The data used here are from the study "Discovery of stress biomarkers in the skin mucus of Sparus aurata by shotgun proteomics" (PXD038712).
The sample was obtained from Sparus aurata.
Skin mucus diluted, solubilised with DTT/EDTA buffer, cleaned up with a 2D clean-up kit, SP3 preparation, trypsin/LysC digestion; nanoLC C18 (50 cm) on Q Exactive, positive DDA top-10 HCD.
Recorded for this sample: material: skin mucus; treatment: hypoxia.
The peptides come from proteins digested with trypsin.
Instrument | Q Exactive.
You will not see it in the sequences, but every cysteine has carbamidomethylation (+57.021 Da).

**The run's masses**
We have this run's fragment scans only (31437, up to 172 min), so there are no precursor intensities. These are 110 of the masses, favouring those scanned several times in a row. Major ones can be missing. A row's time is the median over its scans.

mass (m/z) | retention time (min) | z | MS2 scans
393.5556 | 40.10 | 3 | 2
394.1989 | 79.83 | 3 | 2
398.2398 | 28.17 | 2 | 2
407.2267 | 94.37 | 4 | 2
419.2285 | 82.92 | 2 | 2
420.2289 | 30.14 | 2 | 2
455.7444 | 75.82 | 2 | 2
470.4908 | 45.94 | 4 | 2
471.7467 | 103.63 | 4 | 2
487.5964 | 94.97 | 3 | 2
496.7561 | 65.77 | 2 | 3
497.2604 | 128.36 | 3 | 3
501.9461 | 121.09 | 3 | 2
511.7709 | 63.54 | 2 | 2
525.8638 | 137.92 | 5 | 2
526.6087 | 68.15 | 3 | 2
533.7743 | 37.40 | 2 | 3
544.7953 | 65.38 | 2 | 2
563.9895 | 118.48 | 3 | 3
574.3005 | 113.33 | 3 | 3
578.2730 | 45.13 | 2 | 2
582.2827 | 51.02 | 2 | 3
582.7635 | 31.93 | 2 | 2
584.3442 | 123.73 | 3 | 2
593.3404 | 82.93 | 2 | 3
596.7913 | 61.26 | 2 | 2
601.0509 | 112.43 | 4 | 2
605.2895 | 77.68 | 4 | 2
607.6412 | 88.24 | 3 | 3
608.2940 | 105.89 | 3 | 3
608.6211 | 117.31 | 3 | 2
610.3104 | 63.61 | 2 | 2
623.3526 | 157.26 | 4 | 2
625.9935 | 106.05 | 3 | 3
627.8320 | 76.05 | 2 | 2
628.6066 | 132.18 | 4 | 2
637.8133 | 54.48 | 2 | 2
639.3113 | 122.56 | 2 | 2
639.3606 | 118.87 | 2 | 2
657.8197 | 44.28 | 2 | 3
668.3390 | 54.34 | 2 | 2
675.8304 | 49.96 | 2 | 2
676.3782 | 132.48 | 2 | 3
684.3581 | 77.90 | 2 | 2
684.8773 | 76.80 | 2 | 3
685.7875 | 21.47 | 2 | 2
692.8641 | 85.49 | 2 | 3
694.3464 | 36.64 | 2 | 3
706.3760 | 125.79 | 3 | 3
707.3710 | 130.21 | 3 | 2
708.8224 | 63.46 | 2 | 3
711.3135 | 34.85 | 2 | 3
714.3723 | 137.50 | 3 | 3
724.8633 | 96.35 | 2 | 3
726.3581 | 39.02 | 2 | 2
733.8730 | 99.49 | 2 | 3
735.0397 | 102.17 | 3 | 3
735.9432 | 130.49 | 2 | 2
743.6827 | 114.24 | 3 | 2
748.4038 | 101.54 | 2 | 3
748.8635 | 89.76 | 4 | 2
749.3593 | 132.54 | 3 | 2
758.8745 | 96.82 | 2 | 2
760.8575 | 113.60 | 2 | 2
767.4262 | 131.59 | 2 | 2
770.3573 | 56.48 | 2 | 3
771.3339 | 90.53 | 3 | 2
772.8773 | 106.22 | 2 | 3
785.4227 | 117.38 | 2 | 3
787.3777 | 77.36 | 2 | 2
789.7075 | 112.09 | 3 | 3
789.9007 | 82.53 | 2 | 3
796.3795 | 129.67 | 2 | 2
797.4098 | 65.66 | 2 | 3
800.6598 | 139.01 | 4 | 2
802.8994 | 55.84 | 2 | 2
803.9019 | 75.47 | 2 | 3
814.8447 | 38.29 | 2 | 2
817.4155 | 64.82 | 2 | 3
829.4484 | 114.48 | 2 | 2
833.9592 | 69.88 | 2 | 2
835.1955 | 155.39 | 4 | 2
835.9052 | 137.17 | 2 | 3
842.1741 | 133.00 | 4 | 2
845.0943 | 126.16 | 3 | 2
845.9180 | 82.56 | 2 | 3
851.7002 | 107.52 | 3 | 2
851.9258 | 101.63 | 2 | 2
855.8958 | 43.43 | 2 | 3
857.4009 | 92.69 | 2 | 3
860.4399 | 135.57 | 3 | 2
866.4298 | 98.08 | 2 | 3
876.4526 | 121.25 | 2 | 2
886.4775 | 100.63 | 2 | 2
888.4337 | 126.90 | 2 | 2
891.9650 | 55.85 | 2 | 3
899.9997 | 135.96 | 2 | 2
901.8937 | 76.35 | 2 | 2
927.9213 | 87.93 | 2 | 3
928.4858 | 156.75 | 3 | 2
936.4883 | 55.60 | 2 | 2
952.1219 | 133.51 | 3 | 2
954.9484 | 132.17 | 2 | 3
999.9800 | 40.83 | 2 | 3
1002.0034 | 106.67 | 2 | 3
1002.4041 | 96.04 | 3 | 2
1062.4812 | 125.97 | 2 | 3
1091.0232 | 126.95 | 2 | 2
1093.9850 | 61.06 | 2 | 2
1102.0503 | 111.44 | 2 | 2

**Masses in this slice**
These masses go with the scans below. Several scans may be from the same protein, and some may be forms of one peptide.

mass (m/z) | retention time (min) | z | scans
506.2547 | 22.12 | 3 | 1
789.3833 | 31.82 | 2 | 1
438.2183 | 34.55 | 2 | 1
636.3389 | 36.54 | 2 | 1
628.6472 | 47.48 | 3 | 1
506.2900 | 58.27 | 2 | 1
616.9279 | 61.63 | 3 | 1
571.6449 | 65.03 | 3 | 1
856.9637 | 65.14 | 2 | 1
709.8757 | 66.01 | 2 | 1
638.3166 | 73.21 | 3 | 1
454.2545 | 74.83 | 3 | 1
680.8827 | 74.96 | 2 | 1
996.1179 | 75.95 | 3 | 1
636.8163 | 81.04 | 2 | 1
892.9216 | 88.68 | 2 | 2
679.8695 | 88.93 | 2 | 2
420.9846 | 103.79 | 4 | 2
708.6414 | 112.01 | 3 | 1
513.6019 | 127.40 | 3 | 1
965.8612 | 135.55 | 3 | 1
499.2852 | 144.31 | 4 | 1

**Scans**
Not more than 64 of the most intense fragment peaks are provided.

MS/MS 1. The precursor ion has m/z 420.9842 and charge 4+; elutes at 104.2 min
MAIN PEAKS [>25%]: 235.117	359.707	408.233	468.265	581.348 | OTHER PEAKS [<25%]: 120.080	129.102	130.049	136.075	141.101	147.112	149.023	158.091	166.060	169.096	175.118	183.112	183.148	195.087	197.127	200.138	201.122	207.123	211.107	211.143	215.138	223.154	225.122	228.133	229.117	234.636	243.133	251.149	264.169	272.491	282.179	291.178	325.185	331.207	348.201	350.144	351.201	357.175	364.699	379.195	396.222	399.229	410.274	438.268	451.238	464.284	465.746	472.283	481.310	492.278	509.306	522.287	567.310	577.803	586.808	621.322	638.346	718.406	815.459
Best hit: APLNLEIDPHIHGVR (high, 99%)
Protein: Keratin 4 (LOC115583917, A0A671XAX9) (or a close relative)
Identified fragments:
175.118,y1
331.207,y3
468.265,y4
234.636,y4²⁺
581.348,y5
291.178,y5²⁺
718.406,y6
359.707,y6²⁺
815.459,y7
408.233,y7²⁺
272.491,y7³⁺
465.746,y8²⁺
522.287,y9²⁺
586.808,y10²⁺
169.096,b2
282.179,b3
396.222,b4
509.306,b5
638.346,b6
158.091,y1-NH3
451.238,y4-NH3
577.803,y10-H2O²⁺
264.169,b3-H2O
379.195,b4-NH3
492.278,b5-NH3
621.322,b6-NH3
141.101,a2
481.310,a5
183.148,PL-CO internal
195.087,HG internal
200.138,LN-CO internal
201.122,ID-CO internal
207.123,PH-CO internal
211.143,PL internal
215.138,LE-CO internal
223.154,HI-CO internal
225.122,LE-H2O internal
228.133,LN internal
229.117,ID internal
235.117,PH internal
243.133,LE internal
251.149,HI internal
325.185,PLN internal
348.201,PHI internal
350.144,DPH internal
357.175,NLE internal
438.268,PLNL internal
567.310,PLNLE internal

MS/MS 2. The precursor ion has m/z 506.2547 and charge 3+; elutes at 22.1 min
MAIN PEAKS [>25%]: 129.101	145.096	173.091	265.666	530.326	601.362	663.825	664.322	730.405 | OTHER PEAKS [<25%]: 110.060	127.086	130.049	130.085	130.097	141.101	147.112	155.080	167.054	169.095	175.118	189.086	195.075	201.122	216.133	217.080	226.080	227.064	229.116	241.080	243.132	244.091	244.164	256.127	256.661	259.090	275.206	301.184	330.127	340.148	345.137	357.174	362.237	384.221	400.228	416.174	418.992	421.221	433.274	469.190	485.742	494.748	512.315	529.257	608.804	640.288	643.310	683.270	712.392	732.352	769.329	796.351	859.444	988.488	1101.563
Best hit: EER(cit)IEELEEALR (medium, 75%); EER(cit)IEEELEALR (very low, 15%)
These differ by one swap of neighbours.
Protein: ELKS/RAB6-interacting/CAST family member 1 (LOC115595301, A0A671VQJ0), if the peptide is right
Identified fragments under the best match:
175.118,y1
730.405,y6
859.444,y7
988.488,y8
494.748,y8²⁺
1101.563,y9
259.090,b2
416.174,b3
529.257,b4
712.392,y6-H2O
421.221,y7-H2O²⁺
485.742,y8-H2O²⁺
241.080,b2-H2O
256.127,b4-H2O²⁺
640.288,b5-H2O
769.329,b6-H2O

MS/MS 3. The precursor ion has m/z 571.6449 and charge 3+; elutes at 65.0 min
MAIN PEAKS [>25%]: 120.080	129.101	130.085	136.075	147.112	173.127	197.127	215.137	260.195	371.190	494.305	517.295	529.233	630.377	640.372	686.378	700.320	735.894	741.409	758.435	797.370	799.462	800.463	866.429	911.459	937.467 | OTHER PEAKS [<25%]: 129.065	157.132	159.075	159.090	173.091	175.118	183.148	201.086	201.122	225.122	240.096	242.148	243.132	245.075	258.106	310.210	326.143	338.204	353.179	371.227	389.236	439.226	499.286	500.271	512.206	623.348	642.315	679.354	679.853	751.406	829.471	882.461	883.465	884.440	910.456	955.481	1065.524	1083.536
Best hit: ELIREQDAQIQELK (high, 99%)
Protein: General vesicular transport factor p115 (USO1, A0A671WUZ8)
Identified fragments:
147.112,y1
260.195,y2
389.236,y3
517.295,y4
630.377,y5
758.435,y6
829.471,y7
679.354,y11²⁺
735.894,y12²⁺
243.132,b2
884.440,b7
955.481,b8
1083.536,b9
129.101,y1-H2O
130.085,y1-NH3
371.227,y3-H2O
499.286,y4-H2O
500.271,y4-NH3
741.409,y6-NH3
225.122,b2-H2O
338.204,b3-H2O
494.305,b4-H2O
623.348,b5-H2O
751.406,b6-H2O
866.429,b7-H2O
937.467,b8-H2O
1065.524,b9-H2O
215.137,a2
240.096,EQ-H2O internal
242.148,QI internal
258.106,EQ internal
353.179,IQE-H2O internal
371.190,IQE internal
529.233,REQD internal
679.853,y11²⁺ isotope

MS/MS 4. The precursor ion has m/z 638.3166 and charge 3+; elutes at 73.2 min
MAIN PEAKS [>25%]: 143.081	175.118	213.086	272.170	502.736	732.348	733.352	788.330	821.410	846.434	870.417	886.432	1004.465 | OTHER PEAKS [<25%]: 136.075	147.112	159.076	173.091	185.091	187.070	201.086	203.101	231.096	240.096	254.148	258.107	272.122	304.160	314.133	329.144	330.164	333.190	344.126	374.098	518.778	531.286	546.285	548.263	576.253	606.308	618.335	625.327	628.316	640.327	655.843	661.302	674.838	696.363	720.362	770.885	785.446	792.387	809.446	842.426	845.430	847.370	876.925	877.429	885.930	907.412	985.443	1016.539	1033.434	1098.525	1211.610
Best hit: KAEPQAALADADADLEER (fairly high, 90%)
Protein: Charged multivesicular body protein 2A (CHMP2A, A0A671WM56)
Identified fragments:
175.118,y1
304.160,y2
546.285,y4
732.348,y6
847.370,y7
1033.434,y9
625.327,b6
696.363,b7
809.446,b8

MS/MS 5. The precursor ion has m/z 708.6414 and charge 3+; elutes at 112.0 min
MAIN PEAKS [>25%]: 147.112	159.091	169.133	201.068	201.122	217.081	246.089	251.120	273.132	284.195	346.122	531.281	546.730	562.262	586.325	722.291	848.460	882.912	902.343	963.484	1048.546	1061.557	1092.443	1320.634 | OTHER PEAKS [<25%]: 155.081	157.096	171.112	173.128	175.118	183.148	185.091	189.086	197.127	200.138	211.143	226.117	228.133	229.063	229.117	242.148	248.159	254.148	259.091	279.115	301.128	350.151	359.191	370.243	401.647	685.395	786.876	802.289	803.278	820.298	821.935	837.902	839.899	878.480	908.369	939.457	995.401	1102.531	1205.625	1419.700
Best hit: NWGCSNTVIPSWCPASCK (fairly high, 90%)
Protein: Cysteine rich secretory protein 3 (CRISP3, A0A671VSM2)
Identified fragments:
147.112,y1
562.262,y5
722.291,y6
908.369,y7
995.401,y8
1092.443,y9
546.730,y9²⁺
301.128,b2
820.298,b7
802.289,b7-H2O
803.278,b7-NH3
902.343,b8-NH3
273.132,a2
159.091,immonium W
Likely co-fragmented peptide: MNLSEEVDLEDYVARPDK [z=3] - b2 246.089, y3 359.191, y5 586.325, y6 685.395, y7 848.460, y8 963.484, y11 1320.634, y12 1419.700

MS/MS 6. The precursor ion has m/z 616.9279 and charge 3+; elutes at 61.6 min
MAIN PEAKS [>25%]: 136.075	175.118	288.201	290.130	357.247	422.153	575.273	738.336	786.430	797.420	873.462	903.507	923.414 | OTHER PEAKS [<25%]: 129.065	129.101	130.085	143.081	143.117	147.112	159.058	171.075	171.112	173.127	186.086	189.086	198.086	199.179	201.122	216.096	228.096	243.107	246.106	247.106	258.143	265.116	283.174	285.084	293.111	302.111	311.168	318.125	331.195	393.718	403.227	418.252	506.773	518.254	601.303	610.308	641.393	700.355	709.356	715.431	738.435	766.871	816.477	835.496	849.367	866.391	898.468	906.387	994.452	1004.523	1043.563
Best hit: YEEMQSSAGQYGDDLR (high, 99%)
Protein: Keratin 4 (LOC115583917, A0A671XAX9) (or a close relative)
Identified fragments:
175.118,y1
288.201,y2
403.227,y3
518.254,y4
575.273,y5
738.336,y6
866.391,y7
923.414,y8
994.452,y9
293.111,b2
422.153,b3
849.367,y7-NH3
906.387,y8-NH3
265.116,a2
198.086,SAG-H2O internal
216.096,SAG internal
228.096,SSA-H2O internal
246.106,SSA internal
136.075,immonium Y

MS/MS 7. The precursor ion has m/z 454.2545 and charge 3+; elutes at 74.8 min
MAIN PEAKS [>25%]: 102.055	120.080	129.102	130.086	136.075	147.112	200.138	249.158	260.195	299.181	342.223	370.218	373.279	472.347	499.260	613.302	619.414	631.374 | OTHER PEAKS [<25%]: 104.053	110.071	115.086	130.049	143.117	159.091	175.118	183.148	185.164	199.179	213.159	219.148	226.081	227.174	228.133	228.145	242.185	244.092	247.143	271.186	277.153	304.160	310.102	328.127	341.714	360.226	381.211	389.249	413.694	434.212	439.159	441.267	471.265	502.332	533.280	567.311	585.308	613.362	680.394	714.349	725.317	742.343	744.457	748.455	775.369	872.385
Best hit: RAAAENEFVLLK (fairly high, 90%)
Protein: Keratin 4 (LOC115583917, A0A671XAX9) (or a close relative)
Identified fragments:
147.112,y1
260.195,y2
373.279,y3
472.347,y4
619.414,y5
748.455,y6
567.311,y10²⁺
228.145,b2
299.181,b3
370.218,b4
499.260,b5
613.302,b6
742.343,b7
129.102,y1-H2O
130.086,y1-NH3
242.185,y2-H2O
725.317,b7-NH3
872.385,b8-NH3
271.186,a3
342.223,a4
471.265,a5
585.308,a6
714.349,a7
185.164,VL-CO internal
199.179,LL-CO internal
213.159,VL internal
219.148,FV-CO internal
226.081,EN-H2O internal
227.174,LL internal
244.092,EN internal
247.143,FV internal
360.226,FVL internal
102.055,immonium E
120.080,immonium F

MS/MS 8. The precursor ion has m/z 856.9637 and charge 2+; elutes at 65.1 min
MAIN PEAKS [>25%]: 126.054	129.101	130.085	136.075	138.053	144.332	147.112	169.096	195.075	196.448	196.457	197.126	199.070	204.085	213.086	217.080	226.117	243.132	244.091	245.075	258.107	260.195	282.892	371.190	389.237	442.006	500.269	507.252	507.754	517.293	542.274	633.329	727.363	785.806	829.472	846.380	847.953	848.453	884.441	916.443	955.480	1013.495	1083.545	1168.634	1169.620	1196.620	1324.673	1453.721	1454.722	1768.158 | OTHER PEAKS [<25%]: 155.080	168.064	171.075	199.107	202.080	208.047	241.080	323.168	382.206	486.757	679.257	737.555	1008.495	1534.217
The same neutral mass as scan 3, in a different charge state and at about the same time. Recurring here: that scan's b7, b8, b9, y1, y2, y3, y4 and y7.
Best hit: ELIREQDAQIQELK (high, 99%)
Protein: General vesicular transport factor p115 (USO1, A0A671WUZ8)
Identified fragments:
147.112,y1
260.195,y2
389.237,y3
517.293,y4
829.472,y7
243.132,b2
884.441,b7
955.480,b8
1083.545,b9
542.274,b9²⁺
1196.620,b10
1324.673,b11
1453.721,b12
727.363,b12²⁺
129.101,y1-H2O
130.085,y1-NH3
500.269,y4-NH3
847.953,parent-H2O²⁺
371.190,IQE internal
848.453,parent-H2O²⁺ isotope
1454.722,b12 isotope

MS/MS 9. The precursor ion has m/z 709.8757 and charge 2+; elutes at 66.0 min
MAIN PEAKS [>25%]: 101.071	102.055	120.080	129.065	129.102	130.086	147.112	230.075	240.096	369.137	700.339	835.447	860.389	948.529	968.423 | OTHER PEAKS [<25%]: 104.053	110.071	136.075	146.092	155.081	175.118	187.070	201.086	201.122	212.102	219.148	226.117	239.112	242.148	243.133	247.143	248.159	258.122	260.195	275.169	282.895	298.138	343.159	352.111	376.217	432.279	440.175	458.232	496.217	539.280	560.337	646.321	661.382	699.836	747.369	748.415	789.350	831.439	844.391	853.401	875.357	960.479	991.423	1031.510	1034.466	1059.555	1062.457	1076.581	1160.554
Best hit: DNIQLSSTGAALTK (high, 99%)
Protein: Large ribosomal subunit protein mL44 (MRPL44, A0A671XLD1)
Identified fragments:
147.112,y1
248.159,y2
432.279,y4
560.337,y6
661.382,y7
748.415,y8
835.447,y9
948.529,y10
1076.581,y11
230.075,b2
343.159,b3
129.102,y1-H2O
130.086,y1-NH3
1059.555,y11-NH3
101.071,immonium Q

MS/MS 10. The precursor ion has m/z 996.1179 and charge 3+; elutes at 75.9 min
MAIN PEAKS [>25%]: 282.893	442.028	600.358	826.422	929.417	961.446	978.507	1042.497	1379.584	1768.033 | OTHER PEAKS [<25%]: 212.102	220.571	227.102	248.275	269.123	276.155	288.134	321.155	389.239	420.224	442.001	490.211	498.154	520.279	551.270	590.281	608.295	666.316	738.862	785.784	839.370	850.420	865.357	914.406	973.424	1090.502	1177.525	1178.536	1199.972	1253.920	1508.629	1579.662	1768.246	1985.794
Best hit: KPETETDQLPNGPAESDSEPANQMSWK (fairly high, 90%)
Protein: Striatin 4 (STRN4, A0A671W213)
Identified fragments:
420.224,y3
551.270,y4
961.446,y8
1090.502,y9
1177.525,y10
1379.584,y12
1508.629,y13
1579.662,y14
929.417,b8
1042.497,b9
839.370,b16-NH3²⁺
269.123,PNG internal
1178.536,y10 isotope

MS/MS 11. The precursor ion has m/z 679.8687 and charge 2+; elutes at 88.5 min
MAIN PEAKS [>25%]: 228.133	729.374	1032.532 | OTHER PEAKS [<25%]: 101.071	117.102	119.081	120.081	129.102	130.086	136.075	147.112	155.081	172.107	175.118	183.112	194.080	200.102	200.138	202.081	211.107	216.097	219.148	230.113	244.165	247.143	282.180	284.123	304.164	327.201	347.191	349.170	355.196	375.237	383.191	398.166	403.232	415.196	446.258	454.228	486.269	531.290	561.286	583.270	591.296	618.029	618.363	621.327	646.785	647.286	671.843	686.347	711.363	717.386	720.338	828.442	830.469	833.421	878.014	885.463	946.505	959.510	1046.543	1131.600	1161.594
Best hit: VQVFGVPADVAEK (high, 99%)
Protein: Phosphoinositide phospholipase C (PLCD1, A0A671YCM3)
Identified fragments:
147.112,y1
347.191,y3
446.258,y4
561.286,y5
729.374,y7
828.442,y8
885.463,y9
1032.532,y10
1131.600,y11
228.133,b2
327.201,b3
531.290,b5
129.102,y1-H2O
130.086,y1-NH3
711.363,y7-H2O
621.327,y12-H2O²⁺
211.107,b2-NH3
200.138,a2
219.148,VF-CO internal
247.143,VF internal
284.123,PAD internal
304.164,VFG internal
383.191,VPAD internal
403.232,VFGV internal
454.228,PADVA internal
583.270,PADVAE internal
101.071,immonium Q
120.081,immonium F

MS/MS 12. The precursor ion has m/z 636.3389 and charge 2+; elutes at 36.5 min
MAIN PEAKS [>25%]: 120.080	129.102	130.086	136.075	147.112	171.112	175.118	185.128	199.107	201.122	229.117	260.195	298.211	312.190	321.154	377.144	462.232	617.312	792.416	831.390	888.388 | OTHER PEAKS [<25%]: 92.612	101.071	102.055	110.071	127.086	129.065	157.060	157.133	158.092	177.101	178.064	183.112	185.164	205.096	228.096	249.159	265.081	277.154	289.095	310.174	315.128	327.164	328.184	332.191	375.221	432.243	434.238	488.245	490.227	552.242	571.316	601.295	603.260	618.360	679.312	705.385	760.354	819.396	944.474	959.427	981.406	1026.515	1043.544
Best hit: EVVLAQEEQAR (fairly high, 90%)
Protein: ELKS/RAB6-interacting/CAST family member 1 (LOC115595301, A0A671VQJ0)
Identified fragments:
175.118,y1
760.354,y6
831.390,y7
944.474,y8
1043.544,y9
229.117,b2
328.184,b3
158.092,y1-NH3
310.174,b3-H2O
102.055,a1
201.122,a2
101.071,immonium Q

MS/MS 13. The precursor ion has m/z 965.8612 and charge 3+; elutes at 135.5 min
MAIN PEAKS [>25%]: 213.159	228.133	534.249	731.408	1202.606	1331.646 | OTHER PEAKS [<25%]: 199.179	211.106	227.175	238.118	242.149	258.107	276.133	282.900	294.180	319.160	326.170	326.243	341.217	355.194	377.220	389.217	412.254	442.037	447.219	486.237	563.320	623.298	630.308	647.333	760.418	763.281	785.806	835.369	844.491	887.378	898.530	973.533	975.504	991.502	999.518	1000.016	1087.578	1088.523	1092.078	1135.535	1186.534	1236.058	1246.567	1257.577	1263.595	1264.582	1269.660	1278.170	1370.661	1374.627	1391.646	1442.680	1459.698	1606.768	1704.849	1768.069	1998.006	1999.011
Best hit: VQLATSLGKPPVSLLQQCTNILSQGDK (high, 99%)
Protein: General vesicular transport factor p115 (USO1, A0A671WUZ8)
Identified fragments:
319.160,y3
447.219,y4
534.249,y5
647.333,y6
760.418,y7
975.504,y9
1135.535,y10
1263.595,y11
1391.646,y12
1704.849,y15
1998.006,y18
999.518,y18²⁺
1092.078,y20²⁺
1278.170,y24²⁺
228.133,b2
341.217,b3
412.254,b4
898.530,b9
630.308,y6-NH3
1246.567,y11-NH3
623.298,y11-H2O²⁺
1374.627,y12-NH3
1269.660,y24-NH3²⁺
211.106,b2-NH3
294.180,PPV internal
1000.016,y18²⁺ isotope
1999.011,y18 isotope

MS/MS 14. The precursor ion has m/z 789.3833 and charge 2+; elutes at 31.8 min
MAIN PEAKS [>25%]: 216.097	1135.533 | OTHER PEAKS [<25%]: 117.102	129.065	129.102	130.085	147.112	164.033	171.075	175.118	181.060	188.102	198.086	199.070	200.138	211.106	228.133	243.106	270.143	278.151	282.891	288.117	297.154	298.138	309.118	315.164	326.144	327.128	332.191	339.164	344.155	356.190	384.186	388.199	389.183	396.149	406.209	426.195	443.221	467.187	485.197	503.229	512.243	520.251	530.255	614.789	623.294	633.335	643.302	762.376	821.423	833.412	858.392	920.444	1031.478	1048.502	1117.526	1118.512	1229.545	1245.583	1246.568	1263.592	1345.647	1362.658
Best hit: SQVQSQSAEINQMK (high, 99%)
Protein: General vesicular transport factor p115 (USO1, A0A671WUZ8)
Identified fragments:
147.112,y1
278.151,y2
406.209,y3
520.251,y4
633.335,y5
762.376,y6
833.412,y7
920.444,y8
1048.502,y9
1135.533,y10
1263.592,y11
1362.658,y12
216.097,b2
315.164,b3
443.221,b4
530.255,b5
129.102,y1-H2O
130.085,y1-NH3
388.199,y3-H2O
389.183,y3-NH3
503.229,y4-NH3
1031.478,y9-NH3
1117.526,y10-H2O
1118.512,y10-NH3
1245.583,y11-H2O
1246.568,y11-NH3
623.294,y11-H2O²⁺
198.086,b2-H2O
199.070,b2-NH3
297.154,b3-H2O
298.138,b3-NH3
426.195,b4-NH3
512.243,b5-H2O
188.102,a2
200.138,QV-CO internal
228.133,QV internal
243.106,NQ internal
288.117,SAE internal
326.144,QSQ-H2O internal
344.155,QSQ internal
356.190,QVQ internal

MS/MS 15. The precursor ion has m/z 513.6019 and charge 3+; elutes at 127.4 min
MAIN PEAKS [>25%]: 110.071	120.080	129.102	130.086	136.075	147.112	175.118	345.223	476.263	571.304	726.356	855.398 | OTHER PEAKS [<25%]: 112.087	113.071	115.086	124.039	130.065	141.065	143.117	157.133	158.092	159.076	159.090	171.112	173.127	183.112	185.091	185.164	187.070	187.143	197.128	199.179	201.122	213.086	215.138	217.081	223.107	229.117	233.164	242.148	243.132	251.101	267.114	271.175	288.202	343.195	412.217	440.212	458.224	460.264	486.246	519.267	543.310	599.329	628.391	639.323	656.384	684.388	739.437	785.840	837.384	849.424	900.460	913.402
Best hit: KVDDLLESYMGIR (high, 99%)
Protein: GIPC PDZ domain containing family, member 2 (GIPC2, A0A671VAG8)
Identified fragments:
175.118,y1
288.202,y2
345.223,y3
476.263,y4
639.323,y5
726.356,y6
855.398,y7
343.195,b3
458.224,b4
571.304,b5
684.388,b6
900.460,b8
158.092,y1-NH3
271.175,y2-NH3
837.384,y7-H2O
440.212,b4-H2O
543.310,a5
112.087,immonium R-NH3
136.075,immonium Y

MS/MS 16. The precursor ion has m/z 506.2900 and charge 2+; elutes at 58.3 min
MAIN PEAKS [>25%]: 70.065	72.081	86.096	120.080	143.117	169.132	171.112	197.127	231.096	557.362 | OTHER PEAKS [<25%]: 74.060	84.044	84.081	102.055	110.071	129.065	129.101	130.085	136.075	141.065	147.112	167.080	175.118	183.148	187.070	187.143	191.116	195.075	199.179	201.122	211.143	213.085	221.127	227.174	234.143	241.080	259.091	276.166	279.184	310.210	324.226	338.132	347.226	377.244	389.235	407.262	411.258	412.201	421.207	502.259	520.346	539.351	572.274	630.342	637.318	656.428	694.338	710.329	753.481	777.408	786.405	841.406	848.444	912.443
Best hit: EEPVPLISK (high, 99%)
Protein: Nascent polypeptide associated complex subunit alpha (ptges3b, A0A671VWV0)
Identified fragments:
147.112,y1
234.143,y2
347.226,y3
557.362,y5
279.184,y5²⁺
656.428,y6
753.481,y7
377.244,y7²⁺
259.091,b2
129.101,y1-H2O
130.085,y1-NH3
539.351,y5-H2O
241.080,b2-H2O
338.132,b3-H2O
102.055,a1
231.096,a2
169.132,PV-CO internal
183.148,PL-CO internal
197.127,PV internal
199.179,LI-CO internal
201.122,IS internal
211.143,PL internal
227.174,LI internal
310.210,VPL internal
324.226,PLI internal
407.262,PVPL internal
411.258,PLIS internal
520.346,PVPLI internal
70.065,immonium P
72.081,immonium V
84.044,immonium E-H2O
84.081,immonium K-NH3
86.096,immonium L/I
Likely co-fragmented peptide: VAFGTM(ox)LEK [z=2] - b2 171.112, y3 389.235, y5 637.318, y6 694.338, y7 841.406, y8 912.443

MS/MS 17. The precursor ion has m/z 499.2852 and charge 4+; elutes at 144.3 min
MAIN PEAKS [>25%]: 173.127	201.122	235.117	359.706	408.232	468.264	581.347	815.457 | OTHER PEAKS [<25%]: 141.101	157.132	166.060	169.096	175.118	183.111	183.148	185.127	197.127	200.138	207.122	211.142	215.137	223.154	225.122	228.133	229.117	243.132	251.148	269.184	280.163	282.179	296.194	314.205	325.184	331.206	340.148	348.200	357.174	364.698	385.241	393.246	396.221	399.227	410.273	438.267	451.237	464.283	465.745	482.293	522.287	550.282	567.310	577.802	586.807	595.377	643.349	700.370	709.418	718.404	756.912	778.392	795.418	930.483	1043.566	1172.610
Compared with scan 1, the neutral mass is about 313.20 Da heavier. Recurring here: that scan's y5, y6, y6²⁺, y7, y7²⁺, y8²⁺, y9²⁺ and y10²⁺. Shifted by that mass: that scan's b2 to 482.293 (b5 here), b3 to 595.377 (b6 here), b4 to 709.418 (b7 here).
Best hit: SLLAPLNLEIDPHIHGVR (high, 99%)
Protein: Keratin 4 (LOC115583917, A0A671XAX9) (or a close relative)
Identified fragments:
175.118,y1
331.206,y3
468.264,y4
581.347,y5
718.404,y6
359.706,y6²⁺
815.457,y7
408.232,y7²⁺
930.483,y8
465.745,y8²⁺
1043.566,y9
522.287,y9²⁺
1172.610,y10
586.807,y10²⁺
643.349,y11²⁺
700.370,y12²⁺
756.912,y13²⁺
201.122,b2
314.205,b3
385.241,b4
482.293,b5
595.377,b6
709.418,b7
451.237,y4-NH3
577.802,y10-H2O²⁺
183.111,b2-H2O
296.194,b3-H2O
464.283,b5-H2O
173.127,a2
141.101,AP-CO internal
157.132,LA-CO internal
169.096,AP internal
183.148,PL-CO internal
185.127,LA internal
200.138,LN-CO internal
207.122,PH-CO internal
211.142,PL internal
215.137,LE-CO internal
223.154,HI-CO internal
225.122,LE-H2O internal
228.133,LN internal
229.117,ID internal
235.117,PH internal
243.132,LE internal
251.148,HI internal
282.179,LAP internal
325.184,PLN internal
348.200,PHI internal
357.174,NLE internal
396.221,APLN internal
438.267,PLNL internal
567.310,PLNLE internal

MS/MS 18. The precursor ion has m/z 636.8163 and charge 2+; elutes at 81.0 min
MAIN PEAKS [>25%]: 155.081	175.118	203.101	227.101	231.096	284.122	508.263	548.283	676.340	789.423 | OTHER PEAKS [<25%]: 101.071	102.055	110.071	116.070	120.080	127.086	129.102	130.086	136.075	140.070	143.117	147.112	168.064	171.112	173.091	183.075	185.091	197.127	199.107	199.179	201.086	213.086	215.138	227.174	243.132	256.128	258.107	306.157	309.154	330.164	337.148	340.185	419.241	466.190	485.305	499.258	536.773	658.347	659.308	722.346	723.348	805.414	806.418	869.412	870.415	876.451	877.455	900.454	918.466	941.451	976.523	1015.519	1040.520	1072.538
Best hit: EAGPELQEIMR (high, 99%)
Protein: a variant or close relative of GTPase IMAP family member 9-like (LOC115594838, A0A671TQK0)
Identified fragments:
175.118,y1
306.157,y2
419.241,y3
548.283,y4
676.340,y5
789.423,y6
918.466,y7
1015.519,y8
508.263,y8²⁺
1072.538,y9
536.773,y9²⁺
201.086,b2
258.107,b3
659.308,y5-NH3
330.164,y5-NH3²⁺
900.454,y7-H2O
499.258,y8-H2O²⁺
183.075,b2-H2O
337.148,b4-H2O
466.190,b5-H2O
102.055,a1
173.091,a2
127.086,GP-CO internal
155.081,GP internal
199.107,PE-CO internal
215.138,EL-CO internal
227.101,PE internal
243.132,EL internal
284.122,GPE internal
340.185,PEL internal
101.071,immonium Q

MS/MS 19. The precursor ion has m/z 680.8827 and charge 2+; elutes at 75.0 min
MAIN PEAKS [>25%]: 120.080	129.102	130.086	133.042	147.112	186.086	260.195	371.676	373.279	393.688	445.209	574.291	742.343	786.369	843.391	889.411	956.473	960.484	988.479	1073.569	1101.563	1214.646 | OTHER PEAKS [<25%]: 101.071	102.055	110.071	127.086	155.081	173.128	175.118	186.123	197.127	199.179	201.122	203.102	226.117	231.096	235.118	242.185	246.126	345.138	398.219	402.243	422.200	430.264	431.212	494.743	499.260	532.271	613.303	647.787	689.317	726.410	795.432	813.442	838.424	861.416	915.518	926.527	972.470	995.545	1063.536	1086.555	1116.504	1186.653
The same neutral mass as scan 7, in a different charge state and at about the same time. The peaks in common include scan 7's b5, b6, b7, y1, y2 and y3.
Best hit: RAAAENEFVLLK (high, 99%)
Protein: Keratin 4 (LOC115583917, A0A671XAX9) (or a close relative)
Identified fragments:
147.112,y1
260.195,y2
373.279,y3
499.260,b5
613.303,b6
742.343,b7
371.676,b7²⁺
889.411,b8
445.209,b8²⁺
988.479,b9
494.743,b9²⁺
1101.563,b10
1214.646,b11
129.102,y1-H2O
130.086,y1-NH3
242.185,y2-H2O
861.416,a8
960.484,a9
1073.569,a10
1186.653,a11
102.055,immonium E
120.080,immonium F
Likely co-fragmented peptide: TTGKPVAASLCIGPDGDLNR [z=3] - y1 175.118, b2 203.102, y3 402.243, y5 574.291, y6 689.317, b8 726.410, y7 786.369, b9 813.442, y8 843.391, b10 926.527, y9 956.473, b11 1086.555, y10 1116.504

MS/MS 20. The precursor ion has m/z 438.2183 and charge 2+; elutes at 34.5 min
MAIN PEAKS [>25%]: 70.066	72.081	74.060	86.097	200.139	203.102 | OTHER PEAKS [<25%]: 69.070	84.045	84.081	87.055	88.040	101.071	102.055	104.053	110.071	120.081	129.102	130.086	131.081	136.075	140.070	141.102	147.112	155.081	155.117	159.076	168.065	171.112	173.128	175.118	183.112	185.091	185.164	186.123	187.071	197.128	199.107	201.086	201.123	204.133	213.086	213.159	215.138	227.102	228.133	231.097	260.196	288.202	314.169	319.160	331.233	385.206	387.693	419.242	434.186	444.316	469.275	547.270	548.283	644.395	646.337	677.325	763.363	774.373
Best hit: TPEEMLR (high, 99%)
Protein: Charged multivesicular body protein 2A (CHMP2A, A0A671WM56)
Identified fragments:
175.118,y1
288.202,y2
419.242,y3
548.283,y4
677.325,y5
774.373,y6
387.693,y6²⁺
199.107,b2
74.060,a1
171.112,a2
70.066,immonium P
84.045,immonium E-H2O
86.097,immonium L/I
102.055,immonium E
104.053,immonium M

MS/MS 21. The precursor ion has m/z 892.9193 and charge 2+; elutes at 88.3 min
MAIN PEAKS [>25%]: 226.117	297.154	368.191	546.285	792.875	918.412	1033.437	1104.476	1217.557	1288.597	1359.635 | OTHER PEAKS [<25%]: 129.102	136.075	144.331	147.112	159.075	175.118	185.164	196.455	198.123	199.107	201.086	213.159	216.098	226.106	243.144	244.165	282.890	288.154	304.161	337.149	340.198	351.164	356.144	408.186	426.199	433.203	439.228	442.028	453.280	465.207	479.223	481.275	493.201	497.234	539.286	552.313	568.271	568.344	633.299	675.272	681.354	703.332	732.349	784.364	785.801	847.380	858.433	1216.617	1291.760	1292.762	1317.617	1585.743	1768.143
Relative to scan 4, this peptide measures about 128.10 Da lighter. Recurring here: that scan's y1, y2, y4, y6, y7 and y9. Moved by the same mass: scan 4's b6 to 497.234 (b5 here), b7 to 568.271 (b6 here), b8 to 681.354 (b7 here).
Best hit: AEPQAALADADADLEER (high, 99%)
Protein: Charged multivesicular body protein 2A (CHMP2A, A0A671WM56)
Identified fragments:
175.118,y1
304.161,y2
433.203,y3
546.285,y4
732.349,y6
847.380,y7
918.412,y8
1033.437,y9
1104.476,y10
1217.557,y11
1288.597,y12
1359.635,y13
792.875,y15²⁺
201.086,b2
426.199,b4
497.234,b5
568.271,b6
681.354,b7
784.364,y15-NH3²⁺
408.186,b4-H2O
479.223,b5-H2O
198.123,PQ-CO internal
226.117,PQ internal
297.154,PQA internal
368.191,PQAA internal
481.275,PQAAL internal
552.313,PQAALA internal

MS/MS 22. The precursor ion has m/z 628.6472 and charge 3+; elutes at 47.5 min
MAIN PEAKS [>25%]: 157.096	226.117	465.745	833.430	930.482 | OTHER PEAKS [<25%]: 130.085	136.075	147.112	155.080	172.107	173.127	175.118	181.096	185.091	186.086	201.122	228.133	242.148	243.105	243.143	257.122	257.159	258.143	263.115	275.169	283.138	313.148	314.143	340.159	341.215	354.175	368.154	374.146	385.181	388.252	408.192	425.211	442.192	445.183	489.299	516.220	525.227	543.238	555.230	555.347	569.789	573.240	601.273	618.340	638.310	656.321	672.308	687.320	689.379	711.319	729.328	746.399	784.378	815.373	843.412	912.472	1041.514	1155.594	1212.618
Best hit: GVMGGQAAGPQPSGAETIQK (high, 99%)
Protein: General vesicular transport factor p115 (USO1, A0A671WUZ8)
Identified fragments:
147.112,y1
275.169,y2
388.252,y3
489.299,y4
618.340,y5
689.379,y6
746.399,y7
833.430,y8
930.482,y9
465.745,y9²⁺
1155.594,y11
1212.618,y12
157.096,b2
601.273,b7
672.308,b8
729.328,b9
130.085,y1-NH3
257.159,y2-H2O
258.143,y2-NH3
912.472,y9-H2O
1041.514,y10-NH3
569.789,y11-NH3²⁺
711.319,b9-H2O
155.080,GP internal
185.091,PS internal
186.086,GQ internal
226.117,PQ internal
242.148,IQ internal
243.105,GGQ internal
257.122,GQA internal
283.138,GPQ internal
313.148,QPS internal
314.143,GGQA internal
354.175,AGPQ internal
374.146,MGGQ internal
442.192,PSGAE internal
543.238,PSGAET internal

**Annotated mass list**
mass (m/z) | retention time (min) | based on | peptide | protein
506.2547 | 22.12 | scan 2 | EER(cit)IEELEEALR (uncertain) | ELKS/RAB6-interacting/CAST family member 1 (A0A671VQJ0), if the peptide is right
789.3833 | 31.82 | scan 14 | SQVQSQSAEINQMK | USO1
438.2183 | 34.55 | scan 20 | TPEEMLR | CHMP2A
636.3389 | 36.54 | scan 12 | EVVLAQEEQAR | ELKS/RAB6-interacting/CAST family member 1 (A0A671VQJ0)
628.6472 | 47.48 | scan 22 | GVMGGQAAGPQPSGAETIQK | USO1
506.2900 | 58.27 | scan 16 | EEPVPLISK | ptges3b
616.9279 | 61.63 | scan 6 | YEEMQSSAGQYGDDLR | Keratin 4 (A0A671XAX9) (or a close relative)
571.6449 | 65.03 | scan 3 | ELIREQDAQIQELK | USO1
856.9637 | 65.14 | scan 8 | ELIREQDAQIQELK | USO1
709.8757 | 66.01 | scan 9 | DNIQLSSTGAALTK | MRPL44
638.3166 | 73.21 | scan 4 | KAEPQAALADADADLEER | CHMP2A
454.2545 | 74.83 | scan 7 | RAAAENEFVLLK | Keratin 4 (A0A671XAX9) (or a close relative)
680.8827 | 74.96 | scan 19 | RAAAENEFVLLK | Keratin 4 (A0A671XAX9) (or a close relative)
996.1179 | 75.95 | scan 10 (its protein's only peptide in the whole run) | KPETETDQLPNGPAESDSEPANQMSWK | STRN4 (rests on one peptide)
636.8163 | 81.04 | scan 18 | EAGPELQEIMR | a variant or close relative of GTPase IMAP family member 9-like (A0A671TQK0)
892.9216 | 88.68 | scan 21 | AEPQAALADADADLEER | CHMP2A
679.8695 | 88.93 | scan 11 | VQVFGVPADVAEK | PLCD1
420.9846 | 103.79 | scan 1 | APLNLEIDPHIHGVR | Keratin 4 (A0A671XAX9) (or a close relative)
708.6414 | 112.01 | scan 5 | NWGCSNTVIPSWCPASCK | CRISP3
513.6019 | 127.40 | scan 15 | KVDDLLESYMGIR | GIPC2
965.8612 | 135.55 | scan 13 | VQLATSLGKPPVSLLQQCTNILSQGDK | USO1
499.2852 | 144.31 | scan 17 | SLLAPLNLEIDPHIHGVR | Keratin 4 (A0A671XAX9) (or a close relative)

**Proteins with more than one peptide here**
- Scans 1, 6, 7, 17 and 19: 4 peptides of Keratin 4 (LOC115583917, A0A671XAX9). These scans cover residues 92-109, 207-218 and 307-322 of its 484 residues.
- Scans 3, 8, 13, 14 and 22: 4 peptides of General vesicular transport factor p115 (USO1, A0A671WUZ8). These scans cover residues 6-25, 481-507, 684-697 and 816-829 of its 980 residues.
- Scans 4, 20 and 21: 3 peptides of Charged multivesicular body protein 2A (CHMP2A, A0A671WM56). These scans cover residues 10-16 and 196-213 of its 220 residues.